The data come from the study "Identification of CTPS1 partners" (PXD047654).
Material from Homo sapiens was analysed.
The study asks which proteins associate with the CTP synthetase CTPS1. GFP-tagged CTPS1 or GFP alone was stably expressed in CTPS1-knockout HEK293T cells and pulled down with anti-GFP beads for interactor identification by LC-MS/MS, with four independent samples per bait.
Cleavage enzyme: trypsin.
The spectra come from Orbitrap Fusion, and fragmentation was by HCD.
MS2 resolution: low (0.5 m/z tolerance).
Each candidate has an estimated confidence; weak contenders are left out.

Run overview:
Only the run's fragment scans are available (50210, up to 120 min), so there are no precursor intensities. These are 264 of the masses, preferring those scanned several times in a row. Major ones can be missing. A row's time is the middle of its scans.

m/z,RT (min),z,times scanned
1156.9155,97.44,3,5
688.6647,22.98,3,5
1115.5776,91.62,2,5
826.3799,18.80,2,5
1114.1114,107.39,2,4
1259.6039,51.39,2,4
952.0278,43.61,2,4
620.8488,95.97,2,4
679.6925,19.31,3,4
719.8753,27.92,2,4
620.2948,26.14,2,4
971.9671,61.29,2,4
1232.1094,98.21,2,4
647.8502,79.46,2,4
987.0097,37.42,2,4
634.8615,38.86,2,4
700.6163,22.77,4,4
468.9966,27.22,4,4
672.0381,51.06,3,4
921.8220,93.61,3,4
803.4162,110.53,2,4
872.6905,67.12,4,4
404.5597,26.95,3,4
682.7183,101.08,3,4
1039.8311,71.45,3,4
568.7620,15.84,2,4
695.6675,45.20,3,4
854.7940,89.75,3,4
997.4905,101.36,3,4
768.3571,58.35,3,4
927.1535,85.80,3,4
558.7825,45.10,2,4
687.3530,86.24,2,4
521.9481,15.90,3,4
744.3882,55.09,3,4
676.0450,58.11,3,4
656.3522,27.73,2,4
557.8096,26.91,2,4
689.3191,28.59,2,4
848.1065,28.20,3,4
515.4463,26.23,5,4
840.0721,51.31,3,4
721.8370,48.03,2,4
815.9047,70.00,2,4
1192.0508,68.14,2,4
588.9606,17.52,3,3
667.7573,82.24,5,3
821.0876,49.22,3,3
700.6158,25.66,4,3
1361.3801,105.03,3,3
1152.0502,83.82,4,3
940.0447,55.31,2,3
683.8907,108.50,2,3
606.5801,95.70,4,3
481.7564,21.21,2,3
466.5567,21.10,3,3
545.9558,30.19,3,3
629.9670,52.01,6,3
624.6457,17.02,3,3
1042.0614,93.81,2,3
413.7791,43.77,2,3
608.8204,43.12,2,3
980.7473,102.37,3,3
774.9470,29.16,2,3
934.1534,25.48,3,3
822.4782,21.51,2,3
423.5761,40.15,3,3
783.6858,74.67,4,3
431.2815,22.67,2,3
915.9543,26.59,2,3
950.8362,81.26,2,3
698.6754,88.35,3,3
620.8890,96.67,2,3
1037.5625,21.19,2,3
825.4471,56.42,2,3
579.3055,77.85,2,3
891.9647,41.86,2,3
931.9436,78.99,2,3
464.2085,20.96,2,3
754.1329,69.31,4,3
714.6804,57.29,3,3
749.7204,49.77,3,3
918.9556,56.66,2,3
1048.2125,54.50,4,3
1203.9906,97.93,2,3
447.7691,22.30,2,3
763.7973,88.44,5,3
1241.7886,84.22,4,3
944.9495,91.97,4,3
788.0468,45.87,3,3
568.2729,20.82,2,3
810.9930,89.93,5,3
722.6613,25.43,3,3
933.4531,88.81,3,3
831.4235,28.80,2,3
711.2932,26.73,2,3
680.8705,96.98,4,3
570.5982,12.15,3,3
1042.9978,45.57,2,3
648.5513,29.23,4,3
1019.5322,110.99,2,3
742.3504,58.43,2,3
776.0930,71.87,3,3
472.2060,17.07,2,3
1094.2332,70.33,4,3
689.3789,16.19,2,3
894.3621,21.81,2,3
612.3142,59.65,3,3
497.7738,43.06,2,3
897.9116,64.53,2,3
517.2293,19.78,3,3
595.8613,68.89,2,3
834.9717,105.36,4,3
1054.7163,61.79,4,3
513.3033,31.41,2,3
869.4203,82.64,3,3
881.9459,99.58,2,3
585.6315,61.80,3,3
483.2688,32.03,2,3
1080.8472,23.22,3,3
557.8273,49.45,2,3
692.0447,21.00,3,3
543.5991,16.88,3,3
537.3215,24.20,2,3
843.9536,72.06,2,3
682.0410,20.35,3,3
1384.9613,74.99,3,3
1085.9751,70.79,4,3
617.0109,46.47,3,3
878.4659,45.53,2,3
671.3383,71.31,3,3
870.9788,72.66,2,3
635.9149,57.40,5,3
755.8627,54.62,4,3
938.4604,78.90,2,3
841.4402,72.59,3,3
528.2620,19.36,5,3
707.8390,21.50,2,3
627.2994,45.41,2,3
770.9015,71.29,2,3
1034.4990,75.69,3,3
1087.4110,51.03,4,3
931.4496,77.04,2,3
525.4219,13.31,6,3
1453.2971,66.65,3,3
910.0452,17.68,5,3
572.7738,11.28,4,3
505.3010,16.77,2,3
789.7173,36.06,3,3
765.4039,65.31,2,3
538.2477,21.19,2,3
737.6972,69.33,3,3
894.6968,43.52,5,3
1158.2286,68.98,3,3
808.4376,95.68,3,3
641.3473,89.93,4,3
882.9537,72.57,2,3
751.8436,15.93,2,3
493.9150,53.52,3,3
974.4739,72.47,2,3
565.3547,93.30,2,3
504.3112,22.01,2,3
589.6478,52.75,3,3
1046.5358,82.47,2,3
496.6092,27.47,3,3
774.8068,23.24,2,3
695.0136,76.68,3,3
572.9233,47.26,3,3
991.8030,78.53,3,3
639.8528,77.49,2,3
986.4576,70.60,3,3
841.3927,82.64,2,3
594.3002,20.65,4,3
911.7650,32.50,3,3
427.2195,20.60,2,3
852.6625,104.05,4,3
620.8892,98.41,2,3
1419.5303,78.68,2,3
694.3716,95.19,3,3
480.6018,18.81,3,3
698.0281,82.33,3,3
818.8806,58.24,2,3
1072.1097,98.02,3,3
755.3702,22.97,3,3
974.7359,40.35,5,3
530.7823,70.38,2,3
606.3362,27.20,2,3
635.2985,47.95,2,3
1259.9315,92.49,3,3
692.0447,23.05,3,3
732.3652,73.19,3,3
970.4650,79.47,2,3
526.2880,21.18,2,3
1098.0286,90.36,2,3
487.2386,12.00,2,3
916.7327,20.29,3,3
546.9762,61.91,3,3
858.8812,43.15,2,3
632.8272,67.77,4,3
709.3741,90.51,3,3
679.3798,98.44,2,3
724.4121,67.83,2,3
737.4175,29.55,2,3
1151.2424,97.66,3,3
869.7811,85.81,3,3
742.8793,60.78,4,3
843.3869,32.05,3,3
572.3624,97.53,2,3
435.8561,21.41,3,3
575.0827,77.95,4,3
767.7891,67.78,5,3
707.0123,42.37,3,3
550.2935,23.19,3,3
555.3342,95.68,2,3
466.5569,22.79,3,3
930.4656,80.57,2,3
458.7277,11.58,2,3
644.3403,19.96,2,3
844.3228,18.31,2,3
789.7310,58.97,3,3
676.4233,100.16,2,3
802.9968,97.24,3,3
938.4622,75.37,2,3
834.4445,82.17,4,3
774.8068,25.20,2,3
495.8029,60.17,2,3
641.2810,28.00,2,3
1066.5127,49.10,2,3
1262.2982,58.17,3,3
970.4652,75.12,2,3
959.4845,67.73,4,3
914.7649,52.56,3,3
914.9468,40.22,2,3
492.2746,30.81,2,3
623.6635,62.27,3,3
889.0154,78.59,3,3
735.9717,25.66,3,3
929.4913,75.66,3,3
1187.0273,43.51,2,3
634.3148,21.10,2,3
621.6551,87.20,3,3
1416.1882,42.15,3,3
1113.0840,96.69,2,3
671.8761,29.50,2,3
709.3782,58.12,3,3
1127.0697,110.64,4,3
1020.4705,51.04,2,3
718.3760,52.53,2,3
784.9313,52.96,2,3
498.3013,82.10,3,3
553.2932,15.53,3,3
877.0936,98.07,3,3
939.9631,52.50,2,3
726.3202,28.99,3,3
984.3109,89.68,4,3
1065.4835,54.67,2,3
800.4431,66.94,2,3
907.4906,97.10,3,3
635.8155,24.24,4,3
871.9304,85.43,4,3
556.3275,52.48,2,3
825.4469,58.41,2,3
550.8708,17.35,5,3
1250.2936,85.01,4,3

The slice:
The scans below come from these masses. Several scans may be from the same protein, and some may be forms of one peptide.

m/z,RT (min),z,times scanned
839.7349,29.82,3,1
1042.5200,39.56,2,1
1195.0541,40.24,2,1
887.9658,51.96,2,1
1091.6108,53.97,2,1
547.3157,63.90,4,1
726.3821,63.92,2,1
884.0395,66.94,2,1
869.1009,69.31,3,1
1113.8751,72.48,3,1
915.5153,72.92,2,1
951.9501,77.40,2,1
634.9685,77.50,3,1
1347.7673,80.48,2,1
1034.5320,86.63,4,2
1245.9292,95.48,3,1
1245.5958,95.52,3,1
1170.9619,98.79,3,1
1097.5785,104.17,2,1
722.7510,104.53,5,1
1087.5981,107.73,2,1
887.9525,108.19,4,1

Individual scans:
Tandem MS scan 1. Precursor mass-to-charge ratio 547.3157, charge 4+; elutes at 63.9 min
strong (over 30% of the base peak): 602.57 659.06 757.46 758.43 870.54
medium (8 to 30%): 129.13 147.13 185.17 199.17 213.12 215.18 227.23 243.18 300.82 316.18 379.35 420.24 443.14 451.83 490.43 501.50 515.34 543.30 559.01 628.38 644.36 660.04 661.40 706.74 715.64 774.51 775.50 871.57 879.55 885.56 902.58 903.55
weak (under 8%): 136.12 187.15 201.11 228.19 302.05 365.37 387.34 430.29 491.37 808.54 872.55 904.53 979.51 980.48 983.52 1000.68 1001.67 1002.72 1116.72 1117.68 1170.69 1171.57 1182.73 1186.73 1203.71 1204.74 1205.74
Candidates, best first:
- ISRGTIEILSDVQLIKTGDK (prob. 99%)
Peak assignments: 147.13 y_1; 420.24 y_4; 661.40 y_6; 774.51 y_7; 902.58 y_8; 451.83 y_8(2+); 1001.67 y_9; 501.50 y_9(2+); 1116.72 y_10; 559.01 y_10(2+); 1203.71 y_11; 602.57 y_11(2+); 659.06 y_12(2+); 715.64 y_13(2+); 201.11 b_2; 515.34 b_5; 628.38 b_6; 757.46 b_7; 379.35 b_7(2+); 870.54 b_8; 129.13 y_1-H2O; 644.36 y_6-NH3; 885.56 y_8-NH3; 1186.73 y_11-NH3; 758.43 b_7 M+1; 775.50 y_7 M+1; 903.55 y_8 M+1; 1002.72 y_9 M+1; 1117.68 y_10 M+1; 1204.74 y_11 M+1

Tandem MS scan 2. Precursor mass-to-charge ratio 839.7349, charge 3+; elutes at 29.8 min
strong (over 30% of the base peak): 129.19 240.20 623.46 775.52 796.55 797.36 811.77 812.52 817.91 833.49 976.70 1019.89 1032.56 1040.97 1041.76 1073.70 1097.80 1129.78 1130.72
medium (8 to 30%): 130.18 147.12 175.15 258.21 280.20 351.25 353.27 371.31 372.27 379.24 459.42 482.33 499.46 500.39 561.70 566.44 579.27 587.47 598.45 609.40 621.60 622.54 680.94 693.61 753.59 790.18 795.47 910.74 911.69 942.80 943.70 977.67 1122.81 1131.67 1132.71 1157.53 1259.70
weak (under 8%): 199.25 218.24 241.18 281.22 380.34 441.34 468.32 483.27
Candidates, best first:
- KTC(gsh)TTVAFTQVNSEDKGALAK (prob. 75%)
Peak assignments: 147.12 y_1; 218.24 y_2; 459.42 y_5; 587.47 y_6; 1032.56 y_10; 566.44 y_11(2+); 1259.70 y_12; 680.94 y_13(2+); 790.18 y_15(2+); 797.36 y_20(3+); 1157.53 b_8; 579.27 b_8(2+); 693.61 b_10(2+); 129.19 y_1-H2O; 441.34 y_5-H2O

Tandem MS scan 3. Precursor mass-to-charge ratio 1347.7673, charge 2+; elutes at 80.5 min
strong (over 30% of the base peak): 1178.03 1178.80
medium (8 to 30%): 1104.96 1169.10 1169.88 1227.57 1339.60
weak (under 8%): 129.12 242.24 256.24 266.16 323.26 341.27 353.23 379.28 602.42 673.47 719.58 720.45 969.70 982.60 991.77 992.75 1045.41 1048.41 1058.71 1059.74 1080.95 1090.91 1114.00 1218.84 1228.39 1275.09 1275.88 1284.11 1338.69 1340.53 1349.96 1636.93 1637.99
Candidates, best first:
- LKVPPAINQFTQALDRQTATQLLK (prob. 90%)
Peak assignments: 602.42 y_5; 673.47 y_6; 1058.71 y_9; 1178.03 y_21(2+); 1227.57 y_22(2+); 341.27 b_3; 719.58 b_7; 1636.93 b_15; 129.12 y_1-H2O; 323.26 b_3-H2O; 1090.91 b_10-H2O; 1169.10 y_21-H2O(2+) or y_21-NH3(2+); 1338.69 parent-H2O(2+); 1339.60 parent-NH3(2+); 1059.74 y_9 M+1; 1637.99 b_15 M+1

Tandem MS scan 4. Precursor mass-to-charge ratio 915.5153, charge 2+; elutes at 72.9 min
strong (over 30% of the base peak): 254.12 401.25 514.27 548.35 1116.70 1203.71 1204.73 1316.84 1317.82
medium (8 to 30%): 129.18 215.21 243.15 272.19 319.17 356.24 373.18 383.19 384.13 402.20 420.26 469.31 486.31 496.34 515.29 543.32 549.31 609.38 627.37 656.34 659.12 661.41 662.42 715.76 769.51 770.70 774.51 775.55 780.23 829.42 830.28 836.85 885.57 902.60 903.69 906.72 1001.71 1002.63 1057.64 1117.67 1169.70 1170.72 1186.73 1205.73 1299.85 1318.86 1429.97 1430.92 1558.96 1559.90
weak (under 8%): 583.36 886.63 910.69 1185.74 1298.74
Relative to scan 1, this peptide measures about 356.22 Da lighter. Recurring here: that scan's y_6, y_7, y_8, y_9, y_10, y_11, y_12(2+) and y_13(2+). Moved by the same mass: scan 1's b_6 to 272.19 (b_3 here), b_7 to 401.25 (b_4 here), b_8 to 514.27 (b_5 here).
Candidates, best first:
- GTIEILSDVQLIKTGDK (prob. 99%)
Peak assignments: 319.17 y_3; 420.26 y_4; 548.35 y_5; 661.41 y_6; 774.51 y_7; 902.60 y_8; 1001.71 y_9; 1116.70 y_10; 1203.71 y_11; 1316.84 y_12; 659.12 y_12(2+); 1429.97 y_13; 715.76 y_13(2+); 1558.96 y_14; 780.23 y_14(2+); 272.19 b_3; 401.25 b_4; 514.27 b_5; 627.37 b_6; 829.42 b_8; 1169.70 b_11; 129.18 y_1-H2O; 885.57 y_8-NH3; 1185.74 y_11-H2O; 1186.73 y_11-NH3; 1298.74 y_12-H2O; 254.12 b_3-H2O; 383.19 b_4-H2O; 496.34 b_5-H2O; 609.38 b_6-H2O; 910.69 b_9-H2O; 373.18 a_4; 486.31 a_5; 906.72 parent-H2O(2+); 384.13 b_4-H2O M+1; 515.29 b_5 M+1; 549.31 y_5 M+1; 662.42 y_6 M+1; 775.55 y_7 M+1; 830.28 b_8 M+1; 886.63 y_8-NH3 M+1; 903.69 y_8 M+1; 1002.63 y_9 M+1; 1117.67 y_10 M+1; 1204.73 y_11 M+1; 1317.82 y_12 M+1; 1430.92 y_13 M+1; 1559.90 y_14 M+1

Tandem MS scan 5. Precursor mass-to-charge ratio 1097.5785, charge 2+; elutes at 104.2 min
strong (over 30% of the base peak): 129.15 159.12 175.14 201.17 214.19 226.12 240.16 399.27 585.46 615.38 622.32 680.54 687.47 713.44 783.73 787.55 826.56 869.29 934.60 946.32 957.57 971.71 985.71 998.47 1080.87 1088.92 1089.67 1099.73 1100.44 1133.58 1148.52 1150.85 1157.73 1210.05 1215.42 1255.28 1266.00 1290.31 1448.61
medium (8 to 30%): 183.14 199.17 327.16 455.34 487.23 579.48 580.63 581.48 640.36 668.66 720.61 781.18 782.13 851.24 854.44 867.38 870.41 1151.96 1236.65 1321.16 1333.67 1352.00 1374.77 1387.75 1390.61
Candidates, best first:
- (pyro)-QLREEVLGELSNVEQAAGLR (prob. 90%)
Peak assignments: 175.14 y_1; 487.23 y_5; 615.38 y_6; 957.57 y_9; 1157.73 y_11; 579.48 y_11(2+); 985.71 y_18(2+); 851.24 b_7; 854.44 b_15(2+); 327.16 y_3-H2O; 622.32 b_5-NH3; 1333.67 b_12-H2O; 1088.92 parent-H2O(2+)

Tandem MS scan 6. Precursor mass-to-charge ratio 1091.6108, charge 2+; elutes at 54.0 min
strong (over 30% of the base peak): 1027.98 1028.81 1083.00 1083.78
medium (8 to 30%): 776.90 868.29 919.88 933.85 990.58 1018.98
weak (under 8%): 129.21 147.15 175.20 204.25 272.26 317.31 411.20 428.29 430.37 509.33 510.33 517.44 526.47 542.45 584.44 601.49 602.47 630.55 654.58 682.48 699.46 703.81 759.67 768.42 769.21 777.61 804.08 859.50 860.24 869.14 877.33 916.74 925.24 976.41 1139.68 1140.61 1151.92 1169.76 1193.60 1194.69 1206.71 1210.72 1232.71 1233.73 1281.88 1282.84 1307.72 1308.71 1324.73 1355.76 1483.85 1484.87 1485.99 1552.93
Candidates, best first:
- GTLRRDFNHINVELSLLGK (prob. 99%)
Peak assignments: 147.15 y_1; 204.25 y_2; 317.31 y_3; 430.37 y_4; 517.44 y_5; 630.55 y_6; 759.67 y_7; 1483.85 y_13; 272.26 b_3; 428.29 b_4; 584.44 b_5; 699.46 b_6; 1210.72 b_10; 1324.73 b_11; 1552.93 b_13; 776.90 b_13(2+); 933.85 b_16(2+); 1018.98 b_18(2+); 129.21 y_1-H2O; 411.20 b_4-NH3; 682.48 b_6-NH3; 1193.60 b_10-NH3; 1307.72 b_11-NH3; 868.29 b_15-H2O(2+); 1083.00 parent-H2O(2+); 1194.69 b_10-NH3 M+1; 1308.71 b_11-NH3 M+1; 1484.87 y_13 M+1

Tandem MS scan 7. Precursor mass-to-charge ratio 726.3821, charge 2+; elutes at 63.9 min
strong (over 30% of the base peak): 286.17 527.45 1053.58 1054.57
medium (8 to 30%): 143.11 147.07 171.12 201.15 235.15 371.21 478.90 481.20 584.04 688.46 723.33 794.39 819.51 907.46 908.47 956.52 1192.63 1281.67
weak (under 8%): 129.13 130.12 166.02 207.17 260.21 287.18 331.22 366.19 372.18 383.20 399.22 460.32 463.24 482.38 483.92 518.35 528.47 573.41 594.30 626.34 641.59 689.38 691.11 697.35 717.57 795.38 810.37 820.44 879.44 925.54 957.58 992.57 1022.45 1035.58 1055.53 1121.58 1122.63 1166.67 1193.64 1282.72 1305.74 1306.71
Candidates, best first:
- AVDIPHMDIEALK (prob. 99%)
Peak assignments: 147.07 y_1; 260.21 y_2; 331.22 y_3; 460.32 y_4; 573.41 y_5; 688.46 y_6; 819.51 y_7; 956.52 y_8; 478.90 y_8(2+); 1053.58 y_9; 527.45 y_9(2+); 1166.67 y_10; 584.04 y_10(2+); 1281.67 y_11; 641.59 y_11(2+); 691.11 y_12(2+); 171.12 b_2; 286.17 b_3; 399.22 b_4; 879.44 b_8; 992.57 b_9; 1121.58 b_10; 1192.63 b_11; 1305.74 b_12; 129.13 y_1-H2O; 1035.58 y_9-H2O; 143.11 a_2; 371.21 a_4; 717.57 parent-H2O(2+); 689.38 y_6 M+1; 820.44 y_7 M+1; 957.58 y_8 M+1; 1054.57 y_9 M+1; 1122.63 b_10 M+1; 1193.64 b_11 M+1; 1282.72 y_11 M+1; 1306.71 b_12 M+1

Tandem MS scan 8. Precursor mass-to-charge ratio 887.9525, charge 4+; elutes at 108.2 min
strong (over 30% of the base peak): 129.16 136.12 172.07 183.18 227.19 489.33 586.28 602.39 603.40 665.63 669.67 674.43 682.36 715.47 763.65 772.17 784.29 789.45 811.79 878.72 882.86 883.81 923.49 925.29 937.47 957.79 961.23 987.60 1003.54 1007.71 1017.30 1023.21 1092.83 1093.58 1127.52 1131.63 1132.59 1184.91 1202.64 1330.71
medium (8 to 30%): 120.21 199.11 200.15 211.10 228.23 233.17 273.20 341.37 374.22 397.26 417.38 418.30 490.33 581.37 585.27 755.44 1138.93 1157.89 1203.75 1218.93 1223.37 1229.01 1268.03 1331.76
Candidates, best first:
- GNTPLWLASNGGHFDVVQLLVQAGADVDAADNRK (prob. 99%)
Peak assignments: 417.38 y_3; 603.40 y_5; 674.43 y_6; 789.45 y_7; 1003.54 y_9; 1131.63 y_11; 1202.64 y_12; 1330.71 y_13; 715.47 y_14(2+); 772.17 y_15(2+); 961.23 y_28(3+); 1023.21 y_29(3+); 172.07 b_2; 273.20 b_3; 129.16 y_1-H2O; 923.49 y_27(3+) or b_9-NH3; 120.21 imm. F; 1132.59 y_11 M+1; 1203.75 y_12 M+1; 1331.76 y_13 M+1

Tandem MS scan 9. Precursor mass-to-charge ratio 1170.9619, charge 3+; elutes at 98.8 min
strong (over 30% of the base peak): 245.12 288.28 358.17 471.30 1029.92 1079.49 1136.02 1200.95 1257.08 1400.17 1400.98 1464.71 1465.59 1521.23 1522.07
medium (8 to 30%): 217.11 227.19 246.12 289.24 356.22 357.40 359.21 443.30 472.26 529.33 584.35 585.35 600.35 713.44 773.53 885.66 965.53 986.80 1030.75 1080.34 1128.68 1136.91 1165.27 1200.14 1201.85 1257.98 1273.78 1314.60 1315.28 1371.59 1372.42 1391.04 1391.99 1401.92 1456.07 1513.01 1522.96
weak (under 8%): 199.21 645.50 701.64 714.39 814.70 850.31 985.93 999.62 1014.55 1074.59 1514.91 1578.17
Candidates, best first:
- DELILEGNDIELVSNSAALIQQATTVKNKDIR (prob. 99%)
Peak assignments: 288.28 y_2; 645.50 y_5; 773.53 y_6; 1074.59 y_9; 1273.78 y_11; 701.64 y_12(2+); 1514.91 y_13; 814.70 y_14(2+); 850.31 y_15(2+); 885.66 y_16(2+); 985.93 y_18(2+); 1029.92 y_19(2+); 1079.49 y_20(2+); 1136.02 y_21(2+); 1200.14 y_22(2+); 1257.08 y_23(2+); 1314.60 y_24(2+); 1371.59 y_25(2+); 1400.17 y_26(2+); 1464.71 y_27(2+); 1521.23 y_28(2+); 1014.55 y_28(3+); 245.12 b_2; 358.17 b_3; 471.30 b_4; 584.35 b_5; 713.44 b_6; 357.40 b_6(2+); 1128.68 y_10-NH3; 1391.04 y_26-H2O(2+); 217.11 a_2; 443.30 a_4; 1165.27 parent-H2O(3+); 359.21 b_3 M+1; 472.26 b_4 M+1

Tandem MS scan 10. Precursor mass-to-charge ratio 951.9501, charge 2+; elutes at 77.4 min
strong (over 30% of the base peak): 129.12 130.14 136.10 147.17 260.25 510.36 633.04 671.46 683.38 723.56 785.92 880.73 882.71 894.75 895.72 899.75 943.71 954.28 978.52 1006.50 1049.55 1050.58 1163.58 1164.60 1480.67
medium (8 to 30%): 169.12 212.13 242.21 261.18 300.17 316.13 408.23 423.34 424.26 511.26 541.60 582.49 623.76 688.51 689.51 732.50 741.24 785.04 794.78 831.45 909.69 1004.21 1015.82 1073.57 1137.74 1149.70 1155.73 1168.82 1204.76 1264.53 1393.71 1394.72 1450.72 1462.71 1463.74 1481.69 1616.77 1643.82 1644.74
Candidates, best first:
- DAEMDRIFANTESYLK (prob. 99%)
Peak assignments: 147.17 y_1; 260.25 y_2; 423.34 y_3; 510.36 y_4; 671.46 y_11(2+); 794.78 y_13(2+); 894.75 y_15(2+); 316.13 b_3; 831.45 b_7; 978.52 b_8; 1049.55 b_9; 1163.58 b_10; 582.49 b_10(2+); 1264.53 b_11; 633.04 b_11(2+); 1393.71 b_12; 1480.67 b_13; 1643.82 b_14; 129.12 y_1-H2O; 242.21 y_2-H2O; 169.12 b_2-H2O; 1462.71 b_13-H2O; 136.10 imm. Y; 511.26 y_4 M+1; 1050.58 b_9 M+1; 1164.60 b_10 M+1; 1394.72 b_12 M+1; 1463.74 b_13-H2O M+1; 1481.69 b_13 M+1; 1644.74 b_14 M+1

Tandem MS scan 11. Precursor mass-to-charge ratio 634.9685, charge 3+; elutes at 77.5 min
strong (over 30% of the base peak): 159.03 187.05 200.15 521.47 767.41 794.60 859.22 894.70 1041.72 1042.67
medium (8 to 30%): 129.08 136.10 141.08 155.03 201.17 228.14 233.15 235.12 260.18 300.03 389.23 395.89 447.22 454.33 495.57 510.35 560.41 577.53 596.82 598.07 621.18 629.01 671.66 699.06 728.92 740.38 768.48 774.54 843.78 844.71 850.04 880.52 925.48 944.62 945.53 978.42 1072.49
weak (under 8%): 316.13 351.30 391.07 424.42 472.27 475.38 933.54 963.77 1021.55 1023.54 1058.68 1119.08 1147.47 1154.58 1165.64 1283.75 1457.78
The same neutral mass as scan 10, at another charge and at about the same time. Recurring here: scan 10's b_3, b_8, y_2, y_4, y_11(2+), y_13(2+) and y_15(2+).
Candidates, best first:
- DAEMDRIFANTESYLK (prob. 99%)
Peak assignments: 260.18 y_2; 510.35 y_4; 740.38 y_6; 925.48 y_8; 1072.49 y_9; 671.66 y_11(2+); 728.92 y_12(2+); 794.60 y_13(2+); 859.22 y_14(2+); 894.70 y_15(2+); 596.82 y_15(3+); 187.05 b_2; 316.13 b_3; 447.22 b_4; 978.42 b_8; 129.08 y_1-H2O; 621.18 y_5-H2O; 454.33 y_8-H2O(2+); 850.04 y_14-H2O(2+); 159.03 a_2; 629.01 parent-H2O(3+); 136.10 imm. Y

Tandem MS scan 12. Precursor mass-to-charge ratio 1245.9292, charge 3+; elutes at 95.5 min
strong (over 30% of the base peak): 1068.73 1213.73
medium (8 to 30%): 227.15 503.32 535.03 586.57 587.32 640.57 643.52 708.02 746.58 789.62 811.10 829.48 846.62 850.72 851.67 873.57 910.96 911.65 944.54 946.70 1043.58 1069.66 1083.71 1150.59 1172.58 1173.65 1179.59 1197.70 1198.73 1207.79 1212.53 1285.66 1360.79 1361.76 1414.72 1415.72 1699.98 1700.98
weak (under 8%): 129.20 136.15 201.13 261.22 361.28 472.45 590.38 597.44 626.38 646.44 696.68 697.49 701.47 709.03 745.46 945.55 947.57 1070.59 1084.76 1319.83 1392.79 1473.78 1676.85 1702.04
Candidates, best first: not identified

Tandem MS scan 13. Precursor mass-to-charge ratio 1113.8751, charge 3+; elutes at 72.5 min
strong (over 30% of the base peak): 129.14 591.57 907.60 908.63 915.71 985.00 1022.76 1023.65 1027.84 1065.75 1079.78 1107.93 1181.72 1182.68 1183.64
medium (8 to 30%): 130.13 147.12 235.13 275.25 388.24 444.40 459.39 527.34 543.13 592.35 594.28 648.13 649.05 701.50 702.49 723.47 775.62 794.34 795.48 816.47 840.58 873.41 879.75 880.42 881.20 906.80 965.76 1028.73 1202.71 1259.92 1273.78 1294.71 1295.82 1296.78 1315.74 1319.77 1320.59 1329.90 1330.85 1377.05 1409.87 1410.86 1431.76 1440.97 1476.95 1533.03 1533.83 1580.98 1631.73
Candidates, best first:
- FSVCVLGDQQHCDEAKAVDIPHMDIEALKK (prob. 99%)
Peak assignments: 147.12 y_1; 275.25 y_2; 388.24 y_3; 459.39 y_4; 701.50 y_6; 816.47 y_7; 543.13 y_9(2+); 1181.72 y_10; 591.57 y_10(2+); 1294.71 y_11; 648.13 y_11(2+); 1409.87 y_12; 840.58 y_22(3+); 235.13 b_2; 1079.78 b_20(2+); 1377.05 b_25(2+); 1476.95 b_27(2+); 985.00 b_27(3+); 1022.76 b_28(3+); 129.14 y_1-H2O; 907.60 b_17-H2O(2+); 1107.93 parent-H2O(3+); 1182.68 y_10 M+1; 1295.82 y_11 M+1

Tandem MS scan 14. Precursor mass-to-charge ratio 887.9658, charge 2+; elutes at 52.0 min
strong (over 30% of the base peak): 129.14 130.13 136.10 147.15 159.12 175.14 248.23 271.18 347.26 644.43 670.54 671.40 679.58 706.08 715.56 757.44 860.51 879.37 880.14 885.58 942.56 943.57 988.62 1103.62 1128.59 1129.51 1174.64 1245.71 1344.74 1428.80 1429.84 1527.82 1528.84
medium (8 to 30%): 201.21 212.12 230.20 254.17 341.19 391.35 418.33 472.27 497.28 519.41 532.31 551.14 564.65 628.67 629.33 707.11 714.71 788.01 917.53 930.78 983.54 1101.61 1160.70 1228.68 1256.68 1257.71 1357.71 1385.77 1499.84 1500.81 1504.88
Candidates, best first:
- NRPEFLQGWQTAVTK (prob. 99%)
Peak assignments: 147.15 y_1; 248.23 y_2; 347.26 y_3; 418.33 y_4; 519.41 y_5; 1504.88 y_13; 271.18 b_2; 497.28 b_4; 644.43 b_5; 757.44 b_6; 885.58 b_7; 942.56 b_8; 1128.59 b_9; 1256.68 b_10; 1357.71 b_11; 679.58 b_11(2+); 1428.80 b_12; 1527.82 b_13; 129.14 y_1-H2O; 230.20 y_2-H2O; 254.17 b_2-NH3; 1228.68 a_10; 1499.84 a_13; 879.37 parent-H2O(2+); 159.12 imm. W; 1129.51 b_9 M+1; 1429.84 b_12 M+1; 1528.84 b_13 M+1

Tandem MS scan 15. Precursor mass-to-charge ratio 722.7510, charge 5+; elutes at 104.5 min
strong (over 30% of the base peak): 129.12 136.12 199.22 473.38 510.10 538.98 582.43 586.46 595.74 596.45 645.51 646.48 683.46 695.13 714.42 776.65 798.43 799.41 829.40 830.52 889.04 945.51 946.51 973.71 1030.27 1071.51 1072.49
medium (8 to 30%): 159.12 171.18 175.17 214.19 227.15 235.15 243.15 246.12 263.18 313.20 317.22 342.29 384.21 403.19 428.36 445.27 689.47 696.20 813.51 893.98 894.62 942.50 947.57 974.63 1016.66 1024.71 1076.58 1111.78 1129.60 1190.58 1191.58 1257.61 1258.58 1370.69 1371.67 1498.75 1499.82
Candidates, best first:
- VFHGADSDIEWLQKDFGLYVVNMFDTHQAAR (prob. 99%)
Peak assignments: 175.17 y_1; 246.12 y_2; 317.22 y_3; 445.27 y_4; 582.43 y_5; 683.46 y_6; 342.29 y_6(2+); 798.43 y_7; 945.51 y_8; 473.38 y_8(2+); 1076.58 y_9; 538.98 y_9(2+); 1190.58 y_10; 595.74 y_10(2+); 645.51 y_11(2+); 695.13 y_12(2+); 776.65 y_13(2+); 384.21 b_3; 714.42 b_7; 829.40 b_8; 942.50 b_9; 1071.51 b_10; 1257.61 b_11; 1370.69 b_12; 1498.75 b_13; 973.71 b_17(2+); 1030.27 b_18(2+); 428.36 y_4-NH3; 1111.78 b_19(2+) or y_19-H2O(2+); 136.12 imm. Y; 159.12 imm. W; 799.41 y_7 M+1; 830.52 b_8 M+1; 946.51 y_8 M+1; 1072.49 b_10 M+1; 1191.58 y_10 M+1; 1258.58 b_11 M+1; 1499.82 b_13 M+1

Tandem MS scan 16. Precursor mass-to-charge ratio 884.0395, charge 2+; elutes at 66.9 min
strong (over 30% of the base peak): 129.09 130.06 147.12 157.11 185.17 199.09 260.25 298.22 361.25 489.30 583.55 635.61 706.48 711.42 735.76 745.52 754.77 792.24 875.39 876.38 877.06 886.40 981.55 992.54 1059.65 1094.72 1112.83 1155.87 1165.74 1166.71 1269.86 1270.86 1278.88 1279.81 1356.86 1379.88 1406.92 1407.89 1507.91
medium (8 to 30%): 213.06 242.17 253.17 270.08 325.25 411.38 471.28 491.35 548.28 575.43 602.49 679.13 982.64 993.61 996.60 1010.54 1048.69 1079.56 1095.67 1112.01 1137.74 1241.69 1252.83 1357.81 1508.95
Candidates, best first:
- ALILSPTRELALQTLK (prob. 99%)
Peak assignments: 147.12 y_1; 260.25 y_2; 361.25 y_3; 489.30 y_4; 602.49 y_5; 1269.86 y_11; 635.61 y_11(2+); 1356.86 y_12; 679.13 y_12(2+); 735.76 y_13(2+); 792.24 y_14(2+); 185.17 b_2; 298.22 b_3; 411.38 b_4; 981.55 b_9; 491.35 b_9(2+); 1094.72 b_10; 1165.74 b_11; 583.55 b_11(2+); 1278.88 b_12; 1406.92 b_13; 1507.91 b_14; 129.09 y_1-H2O; 242.17 y_2-H2O; 471.28 y_4-H2O; 1252.83 y_11-NH3; 157.11 a_2; 1137.74 a_11; 875.39 parent-H2O(2+); 1095.67 b_10 M+1; 1166.71 b_11 M+1; 1270.86 y_11 M+1; 1279.81 b_12 M+1; 1357.81 y_12 M+1; 1407.89 b_13 M+1; 1508.95 b_14 M+1

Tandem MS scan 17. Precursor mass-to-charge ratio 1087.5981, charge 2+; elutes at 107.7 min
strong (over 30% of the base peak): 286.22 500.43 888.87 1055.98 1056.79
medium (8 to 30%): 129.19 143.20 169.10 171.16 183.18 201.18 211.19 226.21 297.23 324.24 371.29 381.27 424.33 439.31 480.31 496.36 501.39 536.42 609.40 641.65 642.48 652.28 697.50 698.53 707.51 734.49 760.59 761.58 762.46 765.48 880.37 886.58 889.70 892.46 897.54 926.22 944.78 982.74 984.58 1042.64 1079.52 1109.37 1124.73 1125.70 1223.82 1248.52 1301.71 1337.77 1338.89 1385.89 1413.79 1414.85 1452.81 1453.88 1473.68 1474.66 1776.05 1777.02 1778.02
Candidates, best first:
- GLDIPLLDNVINYSFPAKGK (prob. 99%)
Peak assignments: 500.43 y_5; 734.49 y_7; 897.54 y_8; 1124.73 y_10; 1223.82 y_11; 1337.77 y_12; 1452.81 y_13; 1776.05 y_16; 888.87 y_16(2+); 171.16 b_2; 286.22 b_3; 496.36 b_5; 609.40 b_6; 129.19 y_1-H2O; 381.27 b_4-H2O; 143.20 a_2; 371.29 a_4; 501.39 y_5 M+1; 1125.70 y_10 M+1; 1338.89 y_12 M+1; 1453.88 y_13 M+1

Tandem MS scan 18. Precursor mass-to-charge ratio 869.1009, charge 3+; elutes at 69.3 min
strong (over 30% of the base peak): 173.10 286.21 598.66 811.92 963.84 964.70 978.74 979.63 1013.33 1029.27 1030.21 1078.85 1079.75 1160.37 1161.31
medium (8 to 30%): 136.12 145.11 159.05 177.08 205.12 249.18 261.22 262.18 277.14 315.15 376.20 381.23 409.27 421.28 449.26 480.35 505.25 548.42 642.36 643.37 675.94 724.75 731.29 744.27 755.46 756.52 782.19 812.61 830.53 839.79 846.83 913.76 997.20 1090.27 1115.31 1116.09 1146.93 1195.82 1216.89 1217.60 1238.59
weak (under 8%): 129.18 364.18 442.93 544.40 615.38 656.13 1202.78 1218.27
Candidates, best first:
- TALYVTPLDRVTEFGGELHEDGGK at M+1 (prob. 45%)
- TALYVTPLDR(cit)VTEFGGELHEDGGK (prob. 5%)
Either deamidation, or the instrument picked a heavier isotope.
Peak assignments for the first candidate: 261.22 y_3; 376.20 y_4; 505.25 y_5; 642.36 y_6; 755.46 y_7; 442.93 y_8(2+); 544.40 y_15(3+); 978.74 y_18(2+); 1029.27 y_19(2+); 1078.85 y_20(2+); 1160.37 y_21(2+); 1216.89 y_22(2+); 173.10 b_2; 286.21 b_3; 449.26 b_4; 548.42 b_5; 615.38 b_11(2+); 1115.31 b_20(2+); 782.19 b_21(3+); 129.18 y_1-H2O; 145.11 a_2; 136.12 imm. Y

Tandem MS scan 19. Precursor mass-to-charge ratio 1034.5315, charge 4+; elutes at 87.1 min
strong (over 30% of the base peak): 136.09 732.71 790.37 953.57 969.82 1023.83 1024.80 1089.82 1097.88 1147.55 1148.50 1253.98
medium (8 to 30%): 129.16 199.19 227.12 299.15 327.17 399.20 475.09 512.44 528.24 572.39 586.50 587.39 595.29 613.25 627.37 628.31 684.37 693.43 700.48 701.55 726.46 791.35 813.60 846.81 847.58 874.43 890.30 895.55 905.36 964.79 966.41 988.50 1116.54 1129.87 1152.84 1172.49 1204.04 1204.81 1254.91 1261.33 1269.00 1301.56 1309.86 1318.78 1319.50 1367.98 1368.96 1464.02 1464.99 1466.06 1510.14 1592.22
Candidates, best first:
- YYPTAEEVYGPEVETIVQEEDTQ(deam)PLTEPIIKPVKTK (prob. 65%)
- YYPTAEEVYGPEVETIVQEEDTQPLTEPIIKPVKTK at M+1 (prob. 15%)
Either deamidation, or the instrument picked a heavier isotope.
Peak assignments for the first candidate: 572.39 y_5; 700.48 y_6; 813.60 y_7; 1023.83 y_9; 512.44 y_9(2+); 1152.84 y_10; 1253.98 y_11; 1464.02 y_13; 847.58 y_15(2+); 905.36 y_16(2+); 969.82 y_17(2+); 1097.88 y_19(2+); 1147.55 y_20(2+); 1319.50 y_23(2+); 1368.96 y_24(2+); 988.50 y_26(3+); 1592.22 y_28(2+); 327.17 b_2; 953.57 b_8; 1116.54 b_9; 129.16 y_1-H2O; 732.71 y_19(3+) or y_13(2+); 136.09 imm. Y; 1464.99 y_13 M+1

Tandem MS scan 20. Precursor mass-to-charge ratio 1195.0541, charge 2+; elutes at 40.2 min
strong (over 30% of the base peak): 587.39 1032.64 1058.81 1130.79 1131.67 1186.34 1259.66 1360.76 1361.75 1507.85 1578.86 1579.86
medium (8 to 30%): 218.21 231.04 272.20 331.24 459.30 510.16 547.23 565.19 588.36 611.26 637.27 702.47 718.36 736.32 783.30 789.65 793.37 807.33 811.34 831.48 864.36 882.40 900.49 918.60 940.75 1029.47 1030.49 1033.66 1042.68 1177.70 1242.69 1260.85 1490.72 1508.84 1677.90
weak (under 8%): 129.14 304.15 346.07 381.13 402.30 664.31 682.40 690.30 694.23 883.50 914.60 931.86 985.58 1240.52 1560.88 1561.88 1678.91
Candidates, best first:
- TC(gsh)TTVAFTQVNSEDKGALAK (prob. 90%)
Peak assignments: 218.21 y_2; 331.24 y_3; 402.30 y_4; 459.30 y_5; 587.39 y_6; 702.47 y_7; 831.48 y_8; 918.60 y_9; 1032.64 y_10; 1131.67 y_11; 1259.66 y_12; 1360.76 y_13; 1507.85 y_14; 1578.86 y_15; 1677.90 y_16; 940.75 y_18(2+); 510.16 b_2; 611.26 b_3; 811.34 b_5; 882.40 b_6; 1029.47 b_7; 129.14 y_1-H2O; 900.49 y_9-H2O; 1242.69 y_12-NH3; 1490.72 y_14-NH3; 1560.88 y_15-H2O; 1561.88 y_15-NH3; 694.23 b_4-H2O; 793.37 b_5-H2O; 864.36 b_6-H2O; 1240.52 b_9-H2O; 985.58 b_16-H2O(2+); 783.30 a_5; 1186.34 parent-H2O(2+); 588.36 y_6 M+1; 883.50 b_6 M+1; 1030.49 b_7 M+1; 1033.66 y_10 M+1; 1260.85 y_12 M+1; 1361.75 y_13 M+1; 1508.84 y_14 M+1; 1579.86 y_15 M+1; 1678.91 y_16 M+1

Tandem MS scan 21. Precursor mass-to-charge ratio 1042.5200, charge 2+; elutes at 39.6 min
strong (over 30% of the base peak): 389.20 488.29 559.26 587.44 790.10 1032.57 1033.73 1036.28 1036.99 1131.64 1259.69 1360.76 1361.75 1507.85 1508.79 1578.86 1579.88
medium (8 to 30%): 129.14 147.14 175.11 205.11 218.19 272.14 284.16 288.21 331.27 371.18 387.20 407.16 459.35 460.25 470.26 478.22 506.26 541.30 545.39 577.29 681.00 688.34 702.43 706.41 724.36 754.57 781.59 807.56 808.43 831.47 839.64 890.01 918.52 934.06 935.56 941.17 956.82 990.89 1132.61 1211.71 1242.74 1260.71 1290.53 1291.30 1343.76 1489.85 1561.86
Compared with scan 20, this peptide measures about 305.07 Da lighter. Shared peaks include scan 20's y_8, y_9, y_10, y_11, y_12, y_13, y_14 and y_15. Shifted by that mass: that scan's b_2 to 205.11, b_5 to 506.26, b_6 to 577.29, b_7 to 724.36.
Candidates, best first:
- TCTTVAFTQVNSEDKGALAK (prob. 99%)
Peak assignments: 147.14 y_1; 218.19 y_2; 331.27 y_3; 459.35 y_5; 587.44 y_6; 702.43 y_7; 831.47 y_8; 918.52 y_9; 1032.57 y_10; 1131.64 y_11; 1259.69 y_12; 1360.76 y_13; 681.00 y_13(2+); 1507.85 y_14; 754.57 y_14(2+); 1578.86 y_15; 790.10 y_15(2+); 839.64 y_16(2+); 890.01 y_17(2+); 205.11 b_2; 407.16 b_4; 506.26 b_5; 577.29 b_6; 724.36 b_7; 934.06 b_18(2+); 129.14 y_1-H2O; 1242.74 y_12-NH3; 1343.76 y_13-NH3; 1489.85 y_14-H2O; 1561.86 y_15-NH3; 288.21 b_3-H2O; 389.20 b_4-H2O; 488.29 b_5-H2O; 559.26 b_6-H2O; 706.41 b_7-H2O; 935.56 b_9-H2O; 478.22 a_5; 1132.61 y_11 M+1; 1260.71 y_12 M+1; 1361.75 y_13 M+1; 1508.79 y_14 M+1; 1579.88 y_15 M+1

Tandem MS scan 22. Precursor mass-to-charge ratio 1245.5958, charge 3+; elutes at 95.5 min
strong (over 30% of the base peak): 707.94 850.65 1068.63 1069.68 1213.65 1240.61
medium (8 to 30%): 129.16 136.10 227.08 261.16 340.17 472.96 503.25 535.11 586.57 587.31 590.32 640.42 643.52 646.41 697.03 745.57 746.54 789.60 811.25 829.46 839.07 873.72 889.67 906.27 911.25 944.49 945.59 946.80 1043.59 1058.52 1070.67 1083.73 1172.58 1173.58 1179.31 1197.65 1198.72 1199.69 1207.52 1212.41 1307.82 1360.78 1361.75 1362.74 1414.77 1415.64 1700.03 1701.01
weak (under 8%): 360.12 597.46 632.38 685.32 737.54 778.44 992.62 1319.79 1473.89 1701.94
Candidates, best first:
- SRGSDSPAADVEIEYVTEEPEIYEPNFIFFKR (prob. 99%)
Peak assignments: 597.46 y_4; 1068.63 y_8; 535.11 y_8(2+); 1197.65 y_9; 1360.78 y_10; 1473.89 y_11; 737.54 y_11(2+); 1700.03 y_13; 850.65 y_13(2+); 503.25 b_5; 590.32 b_6; 829.46 b_9; 944.49 b_10; 472.96 b_10(2+); 1043.59 b_11; 1172.58 b_12; 643.52 b_13(2+); 1414.77 b_14; 707.94 b_14(2+); 789.60 b_15(2+); 839.07 b_16(2+); 889.67 b_17(2+); 1179.31 b_22-H2O(2+); 360.12 a_4; 136.10 imm. Y; 1069.68 y_8 M+1; 1173.58 b_12 M+1; 1198.72 y_9 M+1; 1361.75 y_10 M+1; 1415.64 b_14 M+1; 1701.01 y_13 M+1

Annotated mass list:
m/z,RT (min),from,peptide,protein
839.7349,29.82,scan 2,KTC(gsh)TTVAFTQVNSEDKGALAK (uncertain),"RPL7A, if the peptide is right"
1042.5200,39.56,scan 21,TCTTVAFTQVNSEDKGALAK,RPL7A
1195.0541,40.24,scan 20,TC(gsh)TTVAFTQVNSEDKGALAK,RPL7A
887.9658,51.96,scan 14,NRPEFLQGWQTAVTK,SENP5
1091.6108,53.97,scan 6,GTLRRDFNHINVELSLLGK,RPL9
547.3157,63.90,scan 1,ISRGTIEILSDVQLIKTGDK,RPLP0 (or a close relative)
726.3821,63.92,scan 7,AVDIPHMDIEALK,RPL10A
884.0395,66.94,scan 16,ALILSPTRELALQTLK,DDX54
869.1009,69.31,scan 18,TALYVTPLDRVTEFGGELHEDGGK at M+1 (only a guess),"CGGBP1, if the peptide is right"
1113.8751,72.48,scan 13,FSVCVLGDQQHCDEAKAVDIPHMDIEALKK,RPL10A
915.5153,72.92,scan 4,GTIEILSDVQLIKTGDK,RPLP0 (or a close relative)
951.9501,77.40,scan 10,DAEMDRIFANTESYLK,NCBP1
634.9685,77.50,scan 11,DAEMDRIFANTESYLK,NCBP1
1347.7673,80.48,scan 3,LKVPPAINQFTQALDRQTATQLLK,RPL7A
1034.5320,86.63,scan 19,YYPTAEEVYGPEVETIVQEEDTQ(deam)PLTEPIIKPVKTK (uncertain),"EFTUD2, if the peptide is right"
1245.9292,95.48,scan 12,unknown,-
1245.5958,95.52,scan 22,SRGSDSPAADVEIEYVTEEPEIYEPNFIFFKR,SF3B2
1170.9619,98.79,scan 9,DELILEGNDIELVSNSAALIQQATTVKNKDIR,RPL9
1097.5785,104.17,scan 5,(pyro)-QLREEVLGELSNVEQAAGLR,TWNK
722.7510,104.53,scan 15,VFHGADSDIEWLQKDFGLYVVNMFDTHQAAR,EXOSC10
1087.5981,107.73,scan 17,GLDIPLLDNVINYSFPAKGK,DDX54
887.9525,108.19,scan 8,GNTPLWLASNGGHFDVVQLLVQAGADVDAADNRK,ANKHD1

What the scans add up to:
- Scans 1 and 4: 2 peptides of Large ribosomal subunit protein uL10 (RPLP0, P05388). These scans cover residues 147-166 of its 317 residues. Each could also come from a close relative.
- Scans 3, 20 and 21: 2 peptides of Large ribosomal subunit protein eL8 (RPL7A, P62424). These scans cover residues 74-97 and 198-217 of its 266 residues. Scan 2 may belong here too.
- Scans 6 and 9: 2 peptides of Large ribosomal subunit protein uL6 (RPL9, P32969). These scans cover residues 32-50 and 142-173 of its 192 residues.
- Scans 7 and 13: 2 peptides of Large ribosomal subunit protein uL1 (RPL10A, P62906). These scans cover residues 63-92 of its 217 residues.
- Scans 16 and 17: 2 peptides of ATP-dependent RNA helicase DDX54 (DDX54, Q8TDD1). These scans cover residues 169-184 and 401-420 of its 881 residues.